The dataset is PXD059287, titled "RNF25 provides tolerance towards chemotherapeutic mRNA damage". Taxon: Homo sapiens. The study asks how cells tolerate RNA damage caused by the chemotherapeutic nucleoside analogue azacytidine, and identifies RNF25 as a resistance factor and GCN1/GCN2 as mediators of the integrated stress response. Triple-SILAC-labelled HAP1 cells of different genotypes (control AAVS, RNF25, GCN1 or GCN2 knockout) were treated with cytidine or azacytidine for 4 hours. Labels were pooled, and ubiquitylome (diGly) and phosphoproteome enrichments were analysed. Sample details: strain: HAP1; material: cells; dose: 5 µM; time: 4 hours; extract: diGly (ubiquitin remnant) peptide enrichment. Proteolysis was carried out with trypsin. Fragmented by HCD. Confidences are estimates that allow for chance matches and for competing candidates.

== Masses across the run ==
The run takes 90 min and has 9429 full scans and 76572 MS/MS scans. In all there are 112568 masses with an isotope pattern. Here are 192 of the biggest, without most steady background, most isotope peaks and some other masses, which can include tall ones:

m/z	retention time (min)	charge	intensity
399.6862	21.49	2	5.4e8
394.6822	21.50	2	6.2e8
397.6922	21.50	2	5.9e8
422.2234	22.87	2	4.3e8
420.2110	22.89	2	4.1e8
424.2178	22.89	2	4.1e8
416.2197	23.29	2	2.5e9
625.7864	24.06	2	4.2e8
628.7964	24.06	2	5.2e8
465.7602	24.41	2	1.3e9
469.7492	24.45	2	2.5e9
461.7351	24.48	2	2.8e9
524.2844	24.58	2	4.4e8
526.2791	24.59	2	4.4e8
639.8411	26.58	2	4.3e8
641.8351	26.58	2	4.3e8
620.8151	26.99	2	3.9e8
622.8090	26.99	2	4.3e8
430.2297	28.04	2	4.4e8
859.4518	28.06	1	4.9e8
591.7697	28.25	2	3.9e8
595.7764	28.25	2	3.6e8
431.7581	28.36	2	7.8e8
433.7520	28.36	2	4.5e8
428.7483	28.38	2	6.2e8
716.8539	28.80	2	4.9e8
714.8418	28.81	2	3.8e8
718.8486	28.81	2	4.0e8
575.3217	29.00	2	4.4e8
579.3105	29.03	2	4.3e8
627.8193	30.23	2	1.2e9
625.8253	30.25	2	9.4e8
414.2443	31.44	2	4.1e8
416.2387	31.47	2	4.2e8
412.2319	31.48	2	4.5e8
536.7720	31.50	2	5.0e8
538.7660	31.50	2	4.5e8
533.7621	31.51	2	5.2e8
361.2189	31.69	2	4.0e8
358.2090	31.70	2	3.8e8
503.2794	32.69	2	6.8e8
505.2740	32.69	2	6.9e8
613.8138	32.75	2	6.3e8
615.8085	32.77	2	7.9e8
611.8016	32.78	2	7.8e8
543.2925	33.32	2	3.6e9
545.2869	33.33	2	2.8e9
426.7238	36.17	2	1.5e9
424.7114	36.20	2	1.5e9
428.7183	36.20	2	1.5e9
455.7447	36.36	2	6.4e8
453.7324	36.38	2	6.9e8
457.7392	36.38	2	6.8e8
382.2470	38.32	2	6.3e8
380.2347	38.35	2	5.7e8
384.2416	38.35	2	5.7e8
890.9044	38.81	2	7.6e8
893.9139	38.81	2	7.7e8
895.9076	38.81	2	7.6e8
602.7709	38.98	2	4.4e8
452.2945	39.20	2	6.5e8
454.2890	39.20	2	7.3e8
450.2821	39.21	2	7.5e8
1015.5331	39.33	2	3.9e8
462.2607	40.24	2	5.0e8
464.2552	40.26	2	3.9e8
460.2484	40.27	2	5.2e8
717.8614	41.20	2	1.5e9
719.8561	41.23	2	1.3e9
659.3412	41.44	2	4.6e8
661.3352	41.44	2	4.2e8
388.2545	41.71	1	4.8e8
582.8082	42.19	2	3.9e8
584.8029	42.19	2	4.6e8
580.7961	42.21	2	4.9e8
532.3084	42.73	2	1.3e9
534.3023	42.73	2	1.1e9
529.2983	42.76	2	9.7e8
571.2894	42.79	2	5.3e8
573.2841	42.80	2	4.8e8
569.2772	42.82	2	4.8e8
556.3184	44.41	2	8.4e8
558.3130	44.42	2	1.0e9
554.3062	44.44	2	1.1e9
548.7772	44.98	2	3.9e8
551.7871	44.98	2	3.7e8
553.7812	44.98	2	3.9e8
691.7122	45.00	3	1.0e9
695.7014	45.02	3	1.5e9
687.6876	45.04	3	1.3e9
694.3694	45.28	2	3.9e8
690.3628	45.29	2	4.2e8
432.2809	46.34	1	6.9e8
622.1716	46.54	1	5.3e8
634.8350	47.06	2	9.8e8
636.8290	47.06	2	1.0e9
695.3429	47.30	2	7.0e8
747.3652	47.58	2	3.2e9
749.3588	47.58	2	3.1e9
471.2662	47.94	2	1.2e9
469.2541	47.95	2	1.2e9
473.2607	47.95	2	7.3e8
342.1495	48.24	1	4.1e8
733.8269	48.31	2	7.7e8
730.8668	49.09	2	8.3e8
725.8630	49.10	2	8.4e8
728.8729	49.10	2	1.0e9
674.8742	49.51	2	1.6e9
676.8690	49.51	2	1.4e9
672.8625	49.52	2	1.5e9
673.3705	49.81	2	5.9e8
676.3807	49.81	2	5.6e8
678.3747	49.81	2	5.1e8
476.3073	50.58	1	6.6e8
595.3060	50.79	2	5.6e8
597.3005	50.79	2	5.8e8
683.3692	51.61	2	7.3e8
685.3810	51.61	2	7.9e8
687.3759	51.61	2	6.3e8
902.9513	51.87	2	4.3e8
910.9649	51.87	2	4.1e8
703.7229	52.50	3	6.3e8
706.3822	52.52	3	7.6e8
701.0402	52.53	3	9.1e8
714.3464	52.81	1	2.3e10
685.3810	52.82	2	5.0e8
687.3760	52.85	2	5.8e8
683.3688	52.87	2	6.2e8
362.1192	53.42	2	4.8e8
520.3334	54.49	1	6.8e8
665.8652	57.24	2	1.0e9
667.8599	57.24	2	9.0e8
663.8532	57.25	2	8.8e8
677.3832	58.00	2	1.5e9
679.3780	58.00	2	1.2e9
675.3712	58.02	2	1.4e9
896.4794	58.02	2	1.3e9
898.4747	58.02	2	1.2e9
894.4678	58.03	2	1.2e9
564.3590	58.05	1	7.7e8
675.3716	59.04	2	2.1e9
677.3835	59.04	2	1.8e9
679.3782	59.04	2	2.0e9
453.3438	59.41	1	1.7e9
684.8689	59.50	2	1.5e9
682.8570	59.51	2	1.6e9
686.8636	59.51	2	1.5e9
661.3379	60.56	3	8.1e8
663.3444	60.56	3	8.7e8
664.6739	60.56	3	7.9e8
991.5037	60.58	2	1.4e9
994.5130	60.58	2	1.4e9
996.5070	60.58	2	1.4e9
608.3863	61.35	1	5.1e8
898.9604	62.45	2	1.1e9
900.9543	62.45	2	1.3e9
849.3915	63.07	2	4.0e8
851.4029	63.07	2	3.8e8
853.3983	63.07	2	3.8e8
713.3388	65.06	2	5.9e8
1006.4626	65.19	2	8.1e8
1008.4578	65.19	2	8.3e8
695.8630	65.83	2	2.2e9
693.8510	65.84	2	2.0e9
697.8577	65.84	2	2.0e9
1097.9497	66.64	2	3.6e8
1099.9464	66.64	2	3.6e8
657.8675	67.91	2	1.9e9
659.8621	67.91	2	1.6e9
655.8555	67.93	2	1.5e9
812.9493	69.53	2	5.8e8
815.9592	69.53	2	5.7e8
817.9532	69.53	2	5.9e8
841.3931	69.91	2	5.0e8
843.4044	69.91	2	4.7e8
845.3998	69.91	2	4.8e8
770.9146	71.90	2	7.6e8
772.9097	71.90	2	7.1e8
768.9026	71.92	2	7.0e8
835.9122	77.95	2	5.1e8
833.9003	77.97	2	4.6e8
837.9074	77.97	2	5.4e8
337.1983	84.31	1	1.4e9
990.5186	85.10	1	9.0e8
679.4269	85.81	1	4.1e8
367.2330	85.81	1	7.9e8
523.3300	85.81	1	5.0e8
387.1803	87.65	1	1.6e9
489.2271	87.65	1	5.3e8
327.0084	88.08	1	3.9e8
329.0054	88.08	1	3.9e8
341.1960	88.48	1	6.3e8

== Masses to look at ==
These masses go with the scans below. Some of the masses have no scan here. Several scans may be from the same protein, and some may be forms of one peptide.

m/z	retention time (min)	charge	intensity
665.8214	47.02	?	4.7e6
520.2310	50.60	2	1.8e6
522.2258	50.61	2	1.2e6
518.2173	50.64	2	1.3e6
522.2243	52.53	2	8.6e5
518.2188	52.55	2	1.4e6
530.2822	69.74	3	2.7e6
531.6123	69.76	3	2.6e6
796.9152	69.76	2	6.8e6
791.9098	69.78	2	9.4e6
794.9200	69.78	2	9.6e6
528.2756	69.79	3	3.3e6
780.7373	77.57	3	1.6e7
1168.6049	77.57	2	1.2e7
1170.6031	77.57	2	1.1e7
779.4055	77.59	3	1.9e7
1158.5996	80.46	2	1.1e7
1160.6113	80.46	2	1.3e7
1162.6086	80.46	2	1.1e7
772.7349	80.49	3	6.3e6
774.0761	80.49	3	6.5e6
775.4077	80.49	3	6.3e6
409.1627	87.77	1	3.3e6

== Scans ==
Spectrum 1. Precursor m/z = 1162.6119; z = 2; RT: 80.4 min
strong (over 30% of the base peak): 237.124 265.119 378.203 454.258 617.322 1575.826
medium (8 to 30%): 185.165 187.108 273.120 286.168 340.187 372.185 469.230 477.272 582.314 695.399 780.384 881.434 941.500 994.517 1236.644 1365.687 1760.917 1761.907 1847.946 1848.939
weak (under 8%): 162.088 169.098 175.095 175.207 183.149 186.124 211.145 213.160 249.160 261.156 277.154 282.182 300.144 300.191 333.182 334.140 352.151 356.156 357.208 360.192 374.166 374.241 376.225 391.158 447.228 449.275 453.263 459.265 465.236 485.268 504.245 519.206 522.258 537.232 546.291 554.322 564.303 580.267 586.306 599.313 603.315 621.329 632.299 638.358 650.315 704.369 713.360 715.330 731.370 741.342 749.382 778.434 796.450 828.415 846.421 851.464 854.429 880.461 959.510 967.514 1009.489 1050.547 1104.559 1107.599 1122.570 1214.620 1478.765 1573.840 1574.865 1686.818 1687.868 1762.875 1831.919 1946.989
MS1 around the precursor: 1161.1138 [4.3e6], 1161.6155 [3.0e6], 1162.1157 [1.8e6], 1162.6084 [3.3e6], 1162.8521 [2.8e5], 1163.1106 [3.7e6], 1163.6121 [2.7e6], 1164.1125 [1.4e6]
Explained peaks: 286.168 y2, 357.208 y3, 454.258 y4, 617.322 y5, 780.384 y6, 881.434 y7, 994.517 y8, 1107.599 y9, 1236.644 y10, 1365.687 y11, 1478.765 y12, 1575.826 y13, 1760.917 y15, 1847.946 y16, 1946.989 y17, 265.119 b2, 378.203 b3, 477.272 b4, 564.303 b5, 621.329 b6, 749.382 b7, 360.192 b3-H2O, 459.265 b4-H2O, 546.291 b5-H2O, 603.315 b6-H2O, 731.370 b7-H2O, 237.124 a2, 449.275 a4, 169.098 internal PA, 183.149 internal PL-CO, 185.165 internal LV-CO, 187.108 internal VS, 211.145 internal PL, 213.160 internal LV, 249.160 internal YL-CO, 273.120 internal SGQ, 277.154 internal YL, 282.182 internal LVS-H2O, 300.191 internal LVS, 340.187 internal PLE, 372.185 internal VSGQ, 376.225 internal YLV, 469.230 internal PLEE, 582.314 internal PLEEI, 695.399 internal PLEEII, 1761.907 y15 iso1, 1848.939 y16 iso1
Proposed sequence: TYLVSGQPLEEIITYYPAMK(+8.01)
Confidence: 90%
Competing matches: none in contention
Source protein: Prostaglandin E synthase 2 (PTGES2, Q9H7Z7)

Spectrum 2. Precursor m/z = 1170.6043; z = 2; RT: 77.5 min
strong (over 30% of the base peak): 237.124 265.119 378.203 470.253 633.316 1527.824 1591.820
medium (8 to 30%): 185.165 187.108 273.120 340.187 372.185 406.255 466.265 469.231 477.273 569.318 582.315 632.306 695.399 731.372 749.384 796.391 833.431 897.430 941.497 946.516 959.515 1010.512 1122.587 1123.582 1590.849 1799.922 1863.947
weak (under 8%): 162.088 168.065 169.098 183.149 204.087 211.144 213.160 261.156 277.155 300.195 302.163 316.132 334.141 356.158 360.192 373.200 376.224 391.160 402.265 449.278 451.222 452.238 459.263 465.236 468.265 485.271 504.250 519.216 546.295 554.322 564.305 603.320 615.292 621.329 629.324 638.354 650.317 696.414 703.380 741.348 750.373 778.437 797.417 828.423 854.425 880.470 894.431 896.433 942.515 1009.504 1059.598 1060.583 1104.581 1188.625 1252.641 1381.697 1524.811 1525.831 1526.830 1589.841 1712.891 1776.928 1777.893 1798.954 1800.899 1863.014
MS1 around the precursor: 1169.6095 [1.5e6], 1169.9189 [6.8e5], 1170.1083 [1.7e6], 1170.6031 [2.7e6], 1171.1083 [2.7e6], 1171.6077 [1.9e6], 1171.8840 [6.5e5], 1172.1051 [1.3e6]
Compared with scan 1, this peptide measures about 15.98 Da heavier. Shared peaks include that scan's b2, b3, b4, b5, b6 and b7. Shifted by that mass: scan 1's y3 to 373.200, y4 to 470.253, y5 to 633.316, y7 to 897.430, y8 to 1010.512.
Explained peaks: 302.163 y2, 373.200 y3, 470.253 y4, 633.316 y5, 897.430 y7, 1010.512 y8, 1252.641 y10, 1381.697 y11, 1591.820 y13, 1863.947 y16, 265.119 b2, 378.203 b3, 477.273 b4, 564.305 b5, 621.329 b6, 749.384 b7, 959.515 b9, 406.255 y4-CH4SO, 569.318 y5-CH4SO, 833.431 y7-CH4SO, 946.516 y8-CH4SO, 1059.598 y9-CH4SO, 1527.824 y13-CH4SO, 1712.891 y15-CH4SO, 360.192 b3-H2O, 459.263 b4-H2O, 546.295 b5-H2O, 603.320 b6-H2O, 731.372 b7-H2O, 828.423 b8-H2O, 237.124 a2, 449.278 a4, 169.098 internal PA, 183.149 internal PL-CO, 185.165 internal LV-CO, 187.108 internal VS, 211.144 internal PL, 213.160 internal LV, 273.120 internal SGQ, 277.155 internal YL, 300.195 internal LVS, 316.132 internal PAM(+15.99), 340.187 internal PLE, 372.185 internal VSGQ, 376.224 internal YLV, 469.231 internal PLEE, 582.315 internal PLEEI, 695.399 internal PLEEII
Proposed sequence: TYLVSGQPLEEIITYYPAM(+15.99)K(+8.01)
Confidence: 99%
Competing matches: none in contention
Source protein: Prostaglandin E synthase 2 (PTGES2, Q9H7Z7)

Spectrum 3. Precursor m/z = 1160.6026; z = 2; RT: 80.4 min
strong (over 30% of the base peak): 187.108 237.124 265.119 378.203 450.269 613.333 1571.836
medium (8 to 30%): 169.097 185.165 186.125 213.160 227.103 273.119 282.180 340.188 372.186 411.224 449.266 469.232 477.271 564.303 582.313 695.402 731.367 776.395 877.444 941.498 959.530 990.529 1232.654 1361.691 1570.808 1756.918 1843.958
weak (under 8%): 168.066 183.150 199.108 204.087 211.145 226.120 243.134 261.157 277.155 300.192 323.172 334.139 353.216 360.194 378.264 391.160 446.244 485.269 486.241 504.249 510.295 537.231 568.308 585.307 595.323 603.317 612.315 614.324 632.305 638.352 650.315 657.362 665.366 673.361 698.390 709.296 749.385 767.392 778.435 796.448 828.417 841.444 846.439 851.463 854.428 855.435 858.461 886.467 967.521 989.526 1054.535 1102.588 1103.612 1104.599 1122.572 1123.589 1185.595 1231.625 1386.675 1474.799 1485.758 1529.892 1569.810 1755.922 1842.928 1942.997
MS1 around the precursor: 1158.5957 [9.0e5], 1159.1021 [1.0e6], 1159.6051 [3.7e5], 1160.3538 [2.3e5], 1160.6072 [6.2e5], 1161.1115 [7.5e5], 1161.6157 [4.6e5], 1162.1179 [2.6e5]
Relative to scan 1, this peptide measures about 4.02 Da lighter. Recurring here: that scan's b2, b3, b4, b5 and b7. Moved by the same mass: scan 1's y11 to 1361.691, y13 to 1571.836, y15 to 1756.918, y16 to 1843.958.
Explained peaks: 282.180 y2, 353.216 y3, 450.269 y4, 613.333 y5, 776.395 y6, 877.444 y7, 990.529 y8, 1103.612 y9, 1232.654 y10, 1361.691 y11, 1571.836 y13, 1756.918 y15, 1843.958 y16, 265.119 b2, 378.203 b3, 477.271 b4, 564.303 b5, 749.385 b7, 846.439 b8, 959.530 b9, 841.444 y14-H2O²⁺, 360.194 b3-H2O, 603.317 b6-H2O, 731.367 b7-H2O, 237.124 a2, 169.097 internal PA, 183.150 internal PL-CO, 185.165 internal LV-CO, 187.108 internal VS, 211.145 internal PL, 213.160 internal LV, 226.120 internal QP, 243.134 internal LE, 273.119 internal SGQ, 277.155 internal YL, 300.192 internal LVS, 340.188 internal PLE, 372.186 internal VSGQ, 469.232 internal PLEE, 582.313 internal PLEEI, 695.402 internal PLEEII
Proposed sequence: TYLVSGQPLEEIITYYPAMK(+4.03)
Confidence: 99%
Competing matches: none in contention
Source protein: Prostaglandin E synthase 2 (PTGES2, Q9H7Z7)

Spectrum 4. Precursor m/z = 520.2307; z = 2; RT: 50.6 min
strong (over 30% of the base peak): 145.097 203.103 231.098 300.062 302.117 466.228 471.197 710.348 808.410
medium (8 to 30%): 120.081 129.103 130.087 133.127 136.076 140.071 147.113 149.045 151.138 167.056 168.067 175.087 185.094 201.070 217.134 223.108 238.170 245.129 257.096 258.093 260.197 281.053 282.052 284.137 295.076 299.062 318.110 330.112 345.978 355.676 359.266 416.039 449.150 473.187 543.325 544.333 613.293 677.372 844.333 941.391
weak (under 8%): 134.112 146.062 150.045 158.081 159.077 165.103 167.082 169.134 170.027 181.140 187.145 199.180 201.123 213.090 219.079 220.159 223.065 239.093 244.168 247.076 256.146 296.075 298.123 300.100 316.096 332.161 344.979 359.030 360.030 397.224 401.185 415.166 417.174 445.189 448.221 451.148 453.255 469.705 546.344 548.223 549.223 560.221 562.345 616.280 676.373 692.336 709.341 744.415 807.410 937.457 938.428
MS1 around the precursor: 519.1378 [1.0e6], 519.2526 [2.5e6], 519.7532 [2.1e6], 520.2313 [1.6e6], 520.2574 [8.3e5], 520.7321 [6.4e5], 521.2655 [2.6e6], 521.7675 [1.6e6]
Explained peaks: 151.138 y1, 238.170 y2, 466.228 y3, 613.293 y4, 710.348 y5, 355.676 y5²⁺, 469.705 y6²⁺, 330.112 b2, 133.127 y1-H2O, 134.112 y1-NH3, 220.159 y2-H2O, 448.221 y3-H2O, 692.336 y5-H2O, 302.117 a2, 473.187 internal C[+125.0477]PF, 560.221 internal PFC[+125.0477]S, 120.081 immonium F
Proposed sequence: TC[+125.0477]PFC[+125.0477]SK[+4.0251]
Confidence: 90%
Competing matches: none in contention
Source protein: Prostaglandin E synthase 2 (PTGES2, Q9H7Z7)

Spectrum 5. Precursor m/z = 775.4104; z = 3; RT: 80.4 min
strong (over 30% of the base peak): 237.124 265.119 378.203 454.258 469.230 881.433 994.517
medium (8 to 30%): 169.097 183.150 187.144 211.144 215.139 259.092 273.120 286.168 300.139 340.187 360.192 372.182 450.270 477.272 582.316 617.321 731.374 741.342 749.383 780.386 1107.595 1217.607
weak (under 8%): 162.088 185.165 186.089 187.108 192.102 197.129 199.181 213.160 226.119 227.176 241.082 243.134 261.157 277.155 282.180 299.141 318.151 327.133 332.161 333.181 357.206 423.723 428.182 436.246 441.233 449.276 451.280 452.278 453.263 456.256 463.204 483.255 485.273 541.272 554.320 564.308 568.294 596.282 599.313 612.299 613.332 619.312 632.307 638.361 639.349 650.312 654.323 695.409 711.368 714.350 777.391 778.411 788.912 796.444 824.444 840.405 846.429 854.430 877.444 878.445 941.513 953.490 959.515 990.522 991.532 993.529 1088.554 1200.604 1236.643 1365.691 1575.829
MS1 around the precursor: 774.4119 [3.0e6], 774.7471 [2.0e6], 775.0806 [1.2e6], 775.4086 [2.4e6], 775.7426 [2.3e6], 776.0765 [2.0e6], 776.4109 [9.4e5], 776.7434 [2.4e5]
Same neutral mass as scan 1, at another charge and at about the same time. Shared peaks include that scan's y5, y6, y7, y8, y9, y10, y11 and y13.
Explained peaks: 286.168 y2, 357.206 y3, 454.258 y4, 617.321 y5, 780.386 y6, 881.433 y7, 994.517 y8, 1107.595 y9, 1236.643 y10, 1365.691 y11, 1575.829 y13, 265.119 b2, 378.203 b3, 477.272 b4, 564.308 b5, 749.383 b7, 846.429 b8, 959.515 b9, 1088.554 b10, 1217.607 b11, 436.246 y4-H2O, 360.192 b3-H2O, 731.374 b7-H2O, 941.513 b9-H2O, 237.124 a2, 449.276 a4, 169.097 internal PA, 183.150 internal PL-CO, 185.165 internal LV-CO, 186.089 internal GQ, 187.108 internal VS, 187.144 internal IT-CO, 197.129 internal IT-H2O, 199.181 internal II-CO, 211.144 internal PL, 213.160 internal LV, 215.139 internal IT, 226.119 internal QP, 227.176 internal II, 241.082 internal EE-H2O, 243.134 internal LE, 259.092 internal EE, 273.120 internal SGQ, 277.155 internal YL, 299.141 internal YY-CO, 300.139 internal PAM, 327.133 internal YY, 332.161 internal YPA, 340.187 internal PLE, 428.182 internal TYY, 463.204 internal YPAM, 469.230 internal PLEE, 582.316 internal PLEEI
Proposed sequence: TYLVSGQPLEEIITYYPAMK(+8.01)
Confidence: 90%
Competing matches: none in contention
Source protein: Prostaglandin E synthase 2 (PTGES2, Q9H7Z7)

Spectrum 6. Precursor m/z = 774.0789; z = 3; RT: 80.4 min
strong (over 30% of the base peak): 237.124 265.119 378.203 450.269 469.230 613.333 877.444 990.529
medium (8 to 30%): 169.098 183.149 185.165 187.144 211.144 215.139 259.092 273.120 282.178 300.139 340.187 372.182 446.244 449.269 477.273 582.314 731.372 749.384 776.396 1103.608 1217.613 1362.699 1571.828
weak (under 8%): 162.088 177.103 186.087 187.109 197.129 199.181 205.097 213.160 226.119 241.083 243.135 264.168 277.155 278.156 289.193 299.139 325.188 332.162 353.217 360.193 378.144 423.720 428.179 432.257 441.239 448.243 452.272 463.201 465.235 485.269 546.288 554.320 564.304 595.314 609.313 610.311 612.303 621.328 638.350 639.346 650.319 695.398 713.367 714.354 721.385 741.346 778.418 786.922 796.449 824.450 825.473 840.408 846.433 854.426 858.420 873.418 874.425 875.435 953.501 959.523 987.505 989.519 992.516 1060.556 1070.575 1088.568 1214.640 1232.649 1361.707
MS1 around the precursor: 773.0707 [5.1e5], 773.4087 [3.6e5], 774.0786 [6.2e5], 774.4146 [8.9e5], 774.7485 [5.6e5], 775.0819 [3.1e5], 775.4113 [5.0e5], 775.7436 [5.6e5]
The same neutral mass as scan 3, in a different charge state and at about the same time. Shared peaks include scan 3's y5, y6, y7, y8, y9, y10, y11 and y13.
Explained peaks: 282.178 y2, 353.217 y3, 450.269 y4, 613.333 y5, 776.396 y6, 877.444 y7, 990.529 y8, 1103.608 y9, 1232.649 y10, 1361.707 y11, 1571.828 y13, 265.119 b2, 378.203 b3, 477.273 b4, 564.304 b5, 621.328 b6, 749.384 b7, 846.433 b8, 959.523 b9, 1088.568 b10, 1217.613 b11, 264.168 y2-H2O, 432.257 y4-H2O, 1214.640 y10-H2O, 360.193 b3-H2O, 546.288 b5-H2O, 731.372 b7-H2O, 237.124 a2, 721.385 a7, 169.098 internal PA, 183.149 internal PL-CO, 185.165 internal LV-CO, 186.087 internal GQ, 187.109 internal VS, 187.144 internal IT-CO, 197.129 internal IT-H2O, 211.144 internal PL, 213.160 internal LV, 215.139 internal IT, 226.119 internal QP, 241.083 internal EE-H2O, 243.135 internal LE, 259.092 internal EE, 273.120 internal SGQ, 277.155 internal YL, 300.139 internal PAM, 332.162 internal YPA, 340.187 internal PLE, 428.179 internal TYY, 463.201 internal YPAM, 469.230 internal PLEE, 582.314 internal PLEEI, 695.398 internal PLEEII, 1362.699 y11 iso1
Proposed sequence: TYLVSGQPLEEIITYYPAMK(+4.03)
Confidence: 99%
Competing matches: none in contention
Source protein: Prostaglandin E synthase 2 (PTGES2, Q9H7Z7)

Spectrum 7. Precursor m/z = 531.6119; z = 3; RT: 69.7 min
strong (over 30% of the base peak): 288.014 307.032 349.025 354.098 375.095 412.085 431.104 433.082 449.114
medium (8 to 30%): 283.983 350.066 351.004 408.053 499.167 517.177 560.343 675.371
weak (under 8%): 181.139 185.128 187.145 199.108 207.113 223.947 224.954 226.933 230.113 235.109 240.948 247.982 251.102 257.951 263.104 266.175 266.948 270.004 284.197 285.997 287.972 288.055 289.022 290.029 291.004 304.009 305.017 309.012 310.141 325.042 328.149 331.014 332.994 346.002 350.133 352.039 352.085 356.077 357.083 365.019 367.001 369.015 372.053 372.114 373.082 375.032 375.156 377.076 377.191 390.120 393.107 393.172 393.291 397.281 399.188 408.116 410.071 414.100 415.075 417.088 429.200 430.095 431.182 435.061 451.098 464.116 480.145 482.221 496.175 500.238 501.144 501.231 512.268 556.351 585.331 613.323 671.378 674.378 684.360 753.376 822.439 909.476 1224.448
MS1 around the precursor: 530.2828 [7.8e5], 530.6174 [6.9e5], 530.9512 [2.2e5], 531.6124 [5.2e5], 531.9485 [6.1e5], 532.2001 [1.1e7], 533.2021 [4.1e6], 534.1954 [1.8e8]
Explained peaks: 185.128 y1, 284.197 y2, 397.281 y3, 560.343 y4, 675.371 y5, 822.439 y6, 909.476 y7, 199.108 b2, 429.200 b4, 500.238 b5, 613.323 b6, 684.360 b7, 482.221 b5-H2O, 753.376 b8-H2O
Proposed sequence: TPTEALASFDYIVR(+10.01)
Confidence: 90%
Competing matches: none in contention
Source protein: Prostaglandin E synthase 2 (PTGES2, Q9H7Z7)

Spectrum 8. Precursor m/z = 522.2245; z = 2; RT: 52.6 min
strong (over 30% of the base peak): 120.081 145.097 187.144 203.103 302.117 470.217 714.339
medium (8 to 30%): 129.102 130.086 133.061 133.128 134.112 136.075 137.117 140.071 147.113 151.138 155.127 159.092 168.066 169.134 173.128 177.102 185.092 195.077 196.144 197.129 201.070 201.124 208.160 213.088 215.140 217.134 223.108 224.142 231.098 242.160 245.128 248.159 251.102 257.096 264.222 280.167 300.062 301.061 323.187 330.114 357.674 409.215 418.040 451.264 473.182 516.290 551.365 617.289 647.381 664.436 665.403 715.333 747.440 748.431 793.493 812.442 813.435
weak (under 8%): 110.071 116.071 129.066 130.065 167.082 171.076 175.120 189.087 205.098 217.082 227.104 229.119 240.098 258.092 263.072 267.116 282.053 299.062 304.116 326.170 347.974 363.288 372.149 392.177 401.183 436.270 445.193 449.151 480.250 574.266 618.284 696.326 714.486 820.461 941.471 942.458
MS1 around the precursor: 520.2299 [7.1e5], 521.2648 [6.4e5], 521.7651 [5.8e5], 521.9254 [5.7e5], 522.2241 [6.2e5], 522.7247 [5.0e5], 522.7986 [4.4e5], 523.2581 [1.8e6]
Compared with scan 4, this peptide measures about 3.99 Da heavier. Shared peaks include scan 4's b2. Moved by the same mass: that scan's y1 to 155.127, y2 to 242.160, y3 to 470.217, y4 to 617.289, y5 to 714.339.
Explained peaks: 155.127 y1, 242.160 y2, 470.217 y3, 617.289 y4, 714.339 y5, 357.674 y5²⁺, 330.114 b2, 137.117 y1-H2O, 696.326 y5-H2O, 302.117 a2, 120.081 immonium F
Proposed sequence: TC[+125.0477]PFC[+125.0477]SK[+8.0142]
Confidence: 75%
Competing matches: other (confidence 25%)
Source protein: Prostaglandin E synthase 2 (PTGES2, Q9H7Z7), if the peptide is right

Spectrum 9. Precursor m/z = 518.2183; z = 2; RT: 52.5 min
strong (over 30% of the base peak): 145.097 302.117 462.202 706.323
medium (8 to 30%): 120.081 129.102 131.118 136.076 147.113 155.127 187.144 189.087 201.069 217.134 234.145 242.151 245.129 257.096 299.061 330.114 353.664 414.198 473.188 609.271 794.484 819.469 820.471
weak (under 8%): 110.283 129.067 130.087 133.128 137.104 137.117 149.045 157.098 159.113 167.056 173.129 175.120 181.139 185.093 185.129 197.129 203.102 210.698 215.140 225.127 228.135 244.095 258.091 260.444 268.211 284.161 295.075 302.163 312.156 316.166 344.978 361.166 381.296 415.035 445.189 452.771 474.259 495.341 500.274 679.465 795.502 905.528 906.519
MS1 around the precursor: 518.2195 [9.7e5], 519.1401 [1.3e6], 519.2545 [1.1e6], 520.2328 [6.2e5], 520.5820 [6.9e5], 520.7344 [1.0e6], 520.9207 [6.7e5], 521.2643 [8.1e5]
Against scan 4, this peptide measures about 4.02 Da lighter. Shared peaks include that scan's b2. Shifted by that mass: scan 4's y1 to 147.113, y2 to 234.145, y3 to 462.202, y4 to 609.271, y5 to 706.323.
Explained peaks: 147.113 y1, 234.145 y2, 462.202 y3, 609.271 y4, 706.323 y5, 353.664 y5²⁺, 330.114 b2, 129.102 y1-H2O, 130.087 y1-NH3, 302.117 a2, 473.188 internal C[+125.0477]PF, 120.081 immonium F
Proposed sequence: TC[+125.0477]PFC[+125.0477]SK
Confidence: 90%
Competing matches: none in contention
Source protein: Prostaglandin E synthase 2 (PTGES2, Q9H7Z7)

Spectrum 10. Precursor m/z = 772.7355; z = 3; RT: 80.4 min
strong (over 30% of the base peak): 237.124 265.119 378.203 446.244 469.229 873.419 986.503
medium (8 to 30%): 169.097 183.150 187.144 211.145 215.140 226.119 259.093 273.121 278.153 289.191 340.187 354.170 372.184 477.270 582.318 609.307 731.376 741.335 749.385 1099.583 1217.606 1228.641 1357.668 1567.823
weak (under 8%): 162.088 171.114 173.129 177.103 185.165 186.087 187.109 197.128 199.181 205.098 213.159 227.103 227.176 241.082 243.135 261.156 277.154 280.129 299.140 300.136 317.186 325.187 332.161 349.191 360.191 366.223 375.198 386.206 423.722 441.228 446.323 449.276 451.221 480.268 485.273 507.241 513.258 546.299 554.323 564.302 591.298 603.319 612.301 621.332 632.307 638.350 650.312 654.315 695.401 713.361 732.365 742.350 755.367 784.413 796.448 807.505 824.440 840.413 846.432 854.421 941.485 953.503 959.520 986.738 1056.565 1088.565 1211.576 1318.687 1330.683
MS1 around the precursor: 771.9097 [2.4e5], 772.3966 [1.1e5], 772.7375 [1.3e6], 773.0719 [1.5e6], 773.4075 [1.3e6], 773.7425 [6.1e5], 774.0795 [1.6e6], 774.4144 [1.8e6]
Relative to scan 3, this peptide measures about 4.01 Da lighter. The peaks in common include that scan's b2, b3, b4, b5, b7, b8 and b9. Moved by the same mass: that scan's y7 to 873.419, y8 to 986.503, y9 to 1099.583, y10 to 1228.641, y11 to 1357.668.
Explained peaks: 278.153 y2, 349.191 y3, 446.244 y4, 609.307 y5, 873.419 y7, 986.503 y8, 1099.583 y9, 1228.641 y10, 1357.668 y11, 1567.823 y13, 784.413 y13²⁺, 265.119 b2, 378.203 b3, 477.270 b4, 564.302 b5, 621.332 b6, 749.385 b7, 846.432 b8, 959.520 b9, 1088.565 b10, 1217.606 b11, 1330.683 b12, 332.161 y3-NH3, 360.191 b3-H2O, 546.299 b5-H2O, 603.319 b6-H2O, 731.376 b7-H2O, 732.365 b7-NH3, 237.124 a2, 449.276 a4, 169.097 internal PA, 183.150 internal PL-CO, 185.165 internal LV-CO, 186.087 internal GQ, 187.109 internal VS, 187.144 internal IT-CO, 197.128 internal IT-H2O, 199.181 internal II-CO, 211.145 internal PL, 213.159 internal LV, 215.140 internal IT, 226.119 internal QP, 227.176 internal II, 241.082 internal EE-H2O, 243.135 internal LE, 259.093 internal EE, 273.121 internal SGQ, 277.154 internal YL, 300.136 internal PAM, 340.187 internal PLE, 469.229 internal PLEE, 582.318 internal PLEEI, 695.401 internal PLEEII
Proposed sequence: TYLVSGQPLEEIITYYPAMK
Confidence: 99%
Competing matches: none in contention
Source protein: Prostaglandin E synthase 2 (PTGES2, Q9H7Z7)

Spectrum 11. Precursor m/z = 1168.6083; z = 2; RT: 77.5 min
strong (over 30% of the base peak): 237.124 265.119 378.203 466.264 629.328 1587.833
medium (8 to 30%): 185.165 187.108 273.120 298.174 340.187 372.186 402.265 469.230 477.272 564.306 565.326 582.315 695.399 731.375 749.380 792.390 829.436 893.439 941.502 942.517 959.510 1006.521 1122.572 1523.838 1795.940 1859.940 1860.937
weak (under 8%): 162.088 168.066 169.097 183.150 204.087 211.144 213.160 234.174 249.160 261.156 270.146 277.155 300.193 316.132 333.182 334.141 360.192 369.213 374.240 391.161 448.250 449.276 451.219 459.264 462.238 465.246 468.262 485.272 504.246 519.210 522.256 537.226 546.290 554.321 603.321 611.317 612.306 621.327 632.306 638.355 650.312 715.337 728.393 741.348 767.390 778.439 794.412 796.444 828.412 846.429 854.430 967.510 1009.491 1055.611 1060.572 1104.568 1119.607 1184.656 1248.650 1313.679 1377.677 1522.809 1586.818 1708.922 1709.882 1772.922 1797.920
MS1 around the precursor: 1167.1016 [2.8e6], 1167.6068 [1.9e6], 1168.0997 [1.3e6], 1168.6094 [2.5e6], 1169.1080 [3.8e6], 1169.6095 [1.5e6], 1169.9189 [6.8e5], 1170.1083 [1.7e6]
Against scan 6, the neutral mass is about 15.99 Da heavier. Shared peaks include that scan's b2, b3, b4, b5, b6, b7 and b8. Shifted by that mass: scan 6's y2 to 298.174, y3 to 369.213, y4 to 466.264, y5 to 629.328, y6 to 792.390.
Explained peaks: 298.174 y2, 369.213 y3, 466.264 y4, 629.328 y5, 792.390 y6, 893.439 y7, 1006.521 y8, 1119.607 y9, 1248.650 y10, 1587.833 y13, 794.412 y13²⁺, 1772.922 y15, 1859.940 y16, 265.119 b2, 378.203 b3, 477.272 b4, 564.306 b5, 621.327 b6, 749.380 b7, 846.429 b8, 234.174 y2-CH4SO, 402.265 y4-CH4SO, 448.250 y4-H2O, 565.326 y5-CH4SO, 612.306 y5-NH3, 728.393 y6-CH4SO, 829.436 y7-CH4SO, 1055.611 y9-CH4SO, 1184.656 y10-CH4SO, 1523.838 y13-CH4SO, 1708.922 y15-CH4SO, 1795.940 y16-CH4SO, 360.192 b3-H2O, 459.264 b4-H2O, 546.290 b5-H2O, 603.321 b6-H2O, 731.375 b7-H2O, 941.502 b9-H2O, 237.124 a2, 449.276 a4, 169.097 internal PA, 183.150 internal PL-CO, 185.165 internal LV-CO, 187.108 internal VS, 211.144 internal PL, 213.160 internal LV, 249.160 internal YL-CO, 273.120 internal SGQ, 277.155 internal YL, 300.193 internal LVS, 316.132 internal PAM(+15.99), 340.187 internal PLE, 372.186 internal VSGQ, 469.230 internal PLEE, 582.315 internal PLEEI, 695.399 internal PLEEII, 1860.937 y16 iso1
Proposed sequence: TYLVSGQPLEEIITYYPAM(+15.99)K(+4.03)
Confidence: 99%
Competing matches: none in contention
Source protein: Prostaglandin E synthase 2 (PTGES2, Q9H7Z7)

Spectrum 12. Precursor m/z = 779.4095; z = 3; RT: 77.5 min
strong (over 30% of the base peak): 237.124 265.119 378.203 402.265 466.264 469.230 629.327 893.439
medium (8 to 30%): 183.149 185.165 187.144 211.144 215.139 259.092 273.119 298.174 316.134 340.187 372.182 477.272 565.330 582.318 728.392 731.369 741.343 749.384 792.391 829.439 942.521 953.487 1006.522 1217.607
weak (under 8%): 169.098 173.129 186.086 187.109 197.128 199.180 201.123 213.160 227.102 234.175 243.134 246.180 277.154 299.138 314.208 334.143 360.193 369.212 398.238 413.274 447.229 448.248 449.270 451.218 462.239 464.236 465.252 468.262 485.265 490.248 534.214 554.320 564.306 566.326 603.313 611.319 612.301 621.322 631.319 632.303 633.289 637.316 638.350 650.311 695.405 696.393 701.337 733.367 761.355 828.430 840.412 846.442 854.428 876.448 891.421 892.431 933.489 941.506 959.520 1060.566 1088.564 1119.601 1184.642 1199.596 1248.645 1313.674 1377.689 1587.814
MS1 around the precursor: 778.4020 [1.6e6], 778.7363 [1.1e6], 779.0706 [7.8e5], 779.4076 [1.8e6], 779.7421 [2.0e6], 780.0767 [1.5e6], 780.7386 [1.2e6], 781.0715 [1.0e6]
Same neutral mass as scan 11, in a different charge state and at about the same time. The peaks in common include scan 11's y3, y4, y5, y6, y7, y8, y9 and y10.
Explained peaks: 298.174 y2, 369.212 y3, 466.264 y4, 629.327 y5, 792.391 y6, 893.439 y7, 1006.522 y8, 1119.601 y9, 1248.645 y10, 1377.689 y11, 265.119 b2, 378.203 b3, 477.272 b4, 564.306 b5, 621.322 b6, 749.384 b7, 846.442 b8, 959.520 b9, 1088.564 b10, 1217.607 b11, 234.175 y2-CH4SO, 402.265 y4-CH4SO, 565.330 y5-CH4SO, 612.301 y5-NH3, 728.392 y6-CH4SO, 829.439 y7-CH4SO, 942.521 y8-CH4SO, 360.193 b3-H2O, 603.313 b6-H2O, 731.369 b7-H2O, 828.430 b8-H2O, 941.506 b9-H2O, 1199.596 b11-H2O, 1313.674 b12-NH3, 237.124 a2, 1060.566 a10, 169.098 internal PA, 183.149 internal PL-CO, 185.165 internal LV-CO, 186.086 internal GQ, 187.109 internal VS, 187.144 internal IT-CO, 197.128 internal IT-H2O, 211.144 internal PL, 213.160 internal LV, 215.139 internal IT, 243.134 internal LE, 259.092 internal EE, 273.119 internal SGQ, 277.154 internal YL, 316.134 internal PAM(+15.99), 340.187 internal PLE, 469.230 internal PLEE, 582.318 internal PLEEI
Proposed sequence: TYLVSGQPLEEIITYYPAM(+15.99)K(+4.03)
Confidence: 99%
Competing matches: none in contention
Source protein: Prostaglandin E synthase 2 (PTGES2, Q9H7Z7)

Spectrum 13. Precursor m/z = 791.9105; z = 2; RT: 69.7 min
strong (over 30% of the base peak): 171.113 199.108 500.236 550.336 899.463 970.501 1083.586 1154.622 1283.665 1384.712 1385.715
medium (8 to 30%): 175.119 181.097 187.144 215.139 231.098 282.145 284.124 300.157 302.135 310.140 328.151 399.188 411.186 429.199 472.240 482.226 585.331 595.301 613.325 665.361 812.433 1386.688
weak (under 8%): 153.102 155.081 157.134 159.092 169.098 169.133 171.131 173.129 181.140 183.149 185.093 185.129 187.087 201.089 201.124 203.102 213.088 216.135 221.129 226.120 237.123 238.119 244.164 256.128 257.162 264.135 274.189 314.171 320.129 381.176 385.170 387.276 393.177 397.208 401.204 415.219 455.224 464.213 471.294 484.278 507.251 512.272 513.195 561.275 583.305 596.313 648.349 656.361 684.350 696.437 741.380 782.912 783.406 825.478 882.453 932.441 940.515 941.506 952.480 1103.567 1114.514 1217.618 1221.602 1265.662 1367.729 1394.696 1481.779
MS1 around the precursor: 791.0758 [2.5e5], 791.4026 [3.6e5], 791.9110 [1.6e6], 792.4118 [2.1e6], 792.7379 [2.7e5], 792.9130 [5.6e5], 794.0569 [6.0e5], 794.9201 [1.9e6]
Compared with scan 7, the neutral mass is about 10.01 Da lighter. Recurring here: scan 7's b2, b4, b5 and b6. Moved by the same mass: scan 7's y1 to 175.119, y2 to 274.189, y3 to 387.276, y4 to 550.336, y5 to 665.361.
Explained peaks: 175.119 y1, 274.189 y2, 387.276 y3, 550.336 y4, 665.361 y5, 812.433 y6, 899.463 y7, 970.501 y8, 1083.586 y9, 1154.622 y10, 1283.665 y11, 1384.712 y12, 741.380 y13²⁺, 199.108 b2, 300.157 b3, 429.199 b4, 500.236 b5, 613.325 b6, 257.162 y2-NH3, 1265.662 y11-H2O, 181.097 b2-H2O, 282.145 b3-H2O, 411.186 b4-H2O, 482.226 b5-H2O, 171.113 a2, 401.204 a4, 472.240 a5, 782.912 p-H2O²⁺, 157.134 internal AL-CO, 185.129 internal AL, 201.089 internal EA, 203.102 internal TE-CO, 213.088 internal TE-H2O, 231.098 internal TE, 284.124 internal TEA-H2O, 302.135 internal TEA, 310.140 internal PTE-H2O, 314.171 internal EAL, 328.151 internal PTE, 399.188 internal PTEA, 415.219 internal TEAL, 512.272 internal PTEAL, 513.195 internal SFDY, 1385.715 y12 iso1
Proposed sequence: TPTEALASFDYIVR
Confidence: 99%
Competing matches: none in contention
Source protein: Prostaglandin E synthase 2 (PTGES2, Q9H7Z7)

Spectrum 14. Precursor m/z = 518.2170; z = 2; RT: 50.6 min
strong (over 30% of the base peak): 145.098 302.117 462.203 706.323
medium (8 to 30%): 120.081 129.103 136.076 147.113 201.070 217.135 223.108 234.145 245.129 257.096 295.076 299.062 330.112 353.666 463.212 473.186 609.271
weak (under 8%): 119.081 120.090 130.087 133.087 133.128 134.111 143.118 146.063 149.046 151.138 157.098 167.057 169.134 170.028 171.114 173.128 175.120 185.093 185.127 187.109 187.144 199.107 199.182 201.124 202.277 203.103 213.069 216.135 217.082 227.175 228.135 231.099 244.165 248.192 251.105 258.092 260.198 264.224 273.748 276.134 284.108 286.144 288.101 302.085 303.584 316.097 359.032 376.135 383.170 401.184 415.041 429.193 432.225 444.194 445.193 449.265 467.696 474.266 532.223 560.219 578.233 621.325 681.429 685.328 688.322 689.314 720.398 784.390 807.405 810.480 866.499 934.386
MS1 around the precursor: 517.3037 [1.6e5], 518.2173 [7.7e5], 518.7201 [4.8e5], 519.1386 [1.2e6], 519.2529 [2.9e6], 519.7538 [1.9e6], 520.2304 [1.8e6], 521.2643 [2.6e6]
The same precursor as scan 9, but 2 min earlier. Shared peaks include that scan's b2, y1, y2, y3, y4, y5 and y5²⁺.
Explained peaks: 147.113 y1, 234.145 y2, 462.203 y3, 609.271 y4, 706.323 y5, 353.666 y5²⁺, 934.386 y6, 467.696 y6²⁺, 330.112 b2, 129.103 y1-H2O, 130.087 y1-NH3, 216.135 y2-H2O, 444.194 y3-H2O, 302.117 a2, 217.135 internal PF-CO, 245.129 internal PF, 288.101 internal C[+125.0477]S-CO, 316.097 internal C[+125.0477]S, 376.135 internal FC[+125.0477], 473.186 internal C[+125.0477]PF, 560.219 internal PFC[+125.0477]S, 120.081 immonium F
Proposed sequence: TC[+125.0477]PFC[+125.0477]SK
Confidence: 90%
Competing matches: none in contention
Source protein: Prostaglandin E synthase 2 (PTGES2, Q9H7Z7)

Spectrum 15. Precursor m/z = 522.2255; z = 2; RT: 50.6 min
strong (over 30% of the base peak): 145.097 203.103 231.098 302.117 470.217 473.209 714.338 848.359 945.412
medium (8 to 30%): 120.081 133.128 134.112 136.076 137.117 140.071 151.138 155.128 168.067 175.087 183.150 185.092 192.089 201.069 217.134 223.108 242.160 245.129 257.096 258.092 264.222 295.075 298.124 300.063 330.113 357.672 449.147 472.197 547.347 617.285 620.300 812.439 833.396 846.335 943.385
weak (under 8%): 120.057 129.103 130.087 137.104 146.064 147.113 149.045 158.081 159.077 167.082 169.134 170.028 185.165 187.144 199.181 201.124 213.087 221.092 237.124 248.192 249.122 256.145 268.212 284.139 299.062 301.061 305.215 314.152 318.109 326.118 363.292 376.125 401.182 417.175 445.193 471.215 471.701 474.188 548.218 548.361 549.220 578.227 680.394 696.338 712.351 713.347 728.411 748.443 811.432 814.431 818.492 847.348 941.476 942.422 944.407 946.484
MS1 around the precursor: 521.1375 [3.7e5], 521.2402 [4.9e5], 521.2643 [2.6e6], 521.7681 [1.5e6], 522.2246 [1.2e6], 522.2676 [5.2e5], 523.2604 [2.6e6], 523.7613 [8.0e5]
Compared with scan 9, this peptide measures about 8.01 Da heavier. The peaks in common include scan 9's b2. Moved by the same mass: scan 9's y1 to 155.128, y2 to 242.160, y3 to 470.217, y4 to 617.285, y5 to 714.338.
Explained peaks: 155.128 y1, 242.160 y2, 470.217 y3, 617.285 y4, 714.338 y5, 357.672 y5²⁺, 471.701 y6²⁺, 330.113 b2, 137.117 y1-H2O, 302.117 a2, 120.081 immonium F
Proposed sequence: TC[+125.0477]PFC[+125.0477]SK[+8.0142]
Confidence: 90%
Competing matches: none in contention
Source protein: Prostaglandin E synthase 2 (PTGES2, Q9H7Z7)

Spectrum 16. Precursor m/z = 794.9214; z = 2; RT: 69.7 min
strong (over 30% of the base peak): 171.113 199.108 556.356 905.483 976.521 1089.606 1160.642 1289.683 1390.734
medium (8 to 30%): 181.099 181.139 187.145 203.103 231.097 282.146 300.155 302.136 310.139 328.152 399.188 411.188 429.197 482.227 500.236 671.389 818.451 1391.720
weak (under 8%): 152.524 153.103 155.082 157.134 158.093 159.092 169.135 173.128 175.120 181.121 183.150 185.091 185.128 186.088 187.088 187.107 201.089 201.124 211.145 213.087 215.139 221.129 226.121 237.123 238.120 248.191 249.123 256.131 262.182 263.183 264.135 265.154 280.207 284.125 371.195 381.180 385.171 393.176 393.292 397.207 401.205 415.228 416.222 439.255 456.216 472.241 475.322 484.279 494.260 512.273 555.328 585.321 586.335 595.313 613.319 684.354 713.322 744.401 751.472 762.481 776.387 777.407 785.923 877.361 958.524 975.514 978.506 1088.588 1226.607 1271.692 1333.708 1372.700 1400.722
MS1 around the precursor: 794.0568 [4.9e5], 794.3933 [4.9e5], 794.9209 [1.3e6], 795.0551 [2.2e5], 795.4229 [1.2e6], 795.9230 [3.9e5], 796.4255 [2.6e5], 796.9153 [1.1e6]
Against scan 13, the neutral mass is about 6.02 Da heavier. The peaks in common include scan 13's b2, b3, b4, b5 and b6. Shifted by that mass: that scan's y1 to 181.139, y2 to 280.207, y3 to 393.292, y4 to 556.356, y5 to 671.389.
Explained peaks: 181.139 y1, 280.207 y2, 393.292 y3, 556.356 y4, 671.389 y5, 818.451 y6, 905.483 y7, 976.521 y8, 1089.606 y9, 1160.642 y10, 1289.683 y11, 1390.734 y12, 744.401 y13²⁺, 199.108 b2, 300.155 b3, 429.197 b4, 500.236 b5, 613.319 b6, 684.354 b7, 263.183 y2-NH3, 181.099 b2-H2O, 282.146 b3-H2O, 411.188 b4-H2O, 482.227 b5-H2O, 595.313 b6-H2O, 171.113 a2, 401.205 a4, 472.241 a5, 585.321 a6, 157.134 internal AL-CO, 185.128 internal AL, 201.089 internal EA, 203.103 internal TE-CO, 213.087 internal TE-H2O, 231.097 internal TE, 284.125 internal TEA-H2O, 302.136 internal TEA, 310.139 internal PTE-H2O, 328.152 internal PTE, 399.188 internal PTEA, 512.273 internal PTEAL
Proposed sequence: TPTEALASFDYIVR(+6.02)
Confidence: 99%
Competing matches: none in contention
Source protein: Prostaglandin E synthase 2 (PTGES2, Q9H7Z7)

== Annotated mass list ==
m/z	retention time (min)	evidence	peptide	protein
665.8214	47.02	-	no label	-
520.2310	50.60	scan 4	TC[+125.0477]PFC[+125.0477]SK[+4.0251]	PTGES2
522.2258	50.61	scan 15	TC[+125.0477]PFC[+125.0477]SK[+8.0142]	PTGES2
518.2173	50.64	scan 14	TC[+125.0477]PFC[+125.0477]SK	PTGES2
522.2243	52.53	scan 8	TC[+125.0477]PFC[+125.0477]SK[+8.0142] (uncertain)	PTGES2, if the peptide is right
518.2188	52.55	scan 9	TC[+125.0477]PFC[+125.0477]SK	PTGES2
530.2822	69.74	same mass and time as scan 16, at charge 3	TPTEALASFDYIVR(+6.02)	PTGES2
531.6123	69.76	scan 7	TPTEALASFDYIVR(+10.01)	PTGES2
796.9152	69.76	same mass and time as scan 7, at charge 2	TPTEALASFDYIVR(+10.01)	PTGES2
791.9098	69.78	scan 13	TPTEALASFDYIVR	PTGES2
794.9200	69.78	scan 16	TPTEALASFDYIVR(+6.02)	PTGES2
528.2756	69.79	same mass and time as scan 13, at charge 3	TPTEALASFDYIVR	PTGES2
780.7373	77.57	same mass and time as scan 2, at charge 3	TYLVSGQPLEEIITYYPAM(+15.99)K(+8.01)	PTGES2
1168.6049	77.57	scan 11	TYLVSGQPLEEIITYYPAM(+15.99)K(+4.03)	PTGES2
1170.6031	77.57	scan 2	TYLVSGQPLEEIITYYPAM(+15.99)K(+8.01)	PTGES2
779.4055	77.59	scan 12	TYLVSGQPLEEIITYYPAM(+15.99)K(+4.03)	PTGES2
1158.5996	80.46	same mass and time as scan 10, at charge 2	TYLVSGQPLEEIITYYPAMK	PTGES2
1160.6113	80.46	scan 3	TYLVSGQPLEEIITYYPAMK(+4.03)	PTGES2
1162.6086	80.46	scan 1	TYLVSGQPLEEIITYYPAMK(+8.01)	PTGES2
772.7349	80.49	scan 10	TYLVSGQPLEEIITYYPAMK	PTGES2
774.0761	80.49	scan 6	TYLVSGQPLEEIITYYPAMK(+4.03)	PTGES2
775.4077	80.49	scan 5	TYLVSGQPLEEIITYYPAMK(+8.01)	PTGES2
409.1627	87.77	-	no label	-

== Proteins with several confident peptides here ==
- Scans 1, 2, 3, 4, 5, 6, 7, 9, 10, 11, 12, 13, 14, 15 and 16: 3 peptides of Prostaglandin E synthase 2 (PTGES2, Q9H7Z7). These scans cover residues 109-115, 174-193 and 253-266 of its 377 residues. Scan 8 may belong here too.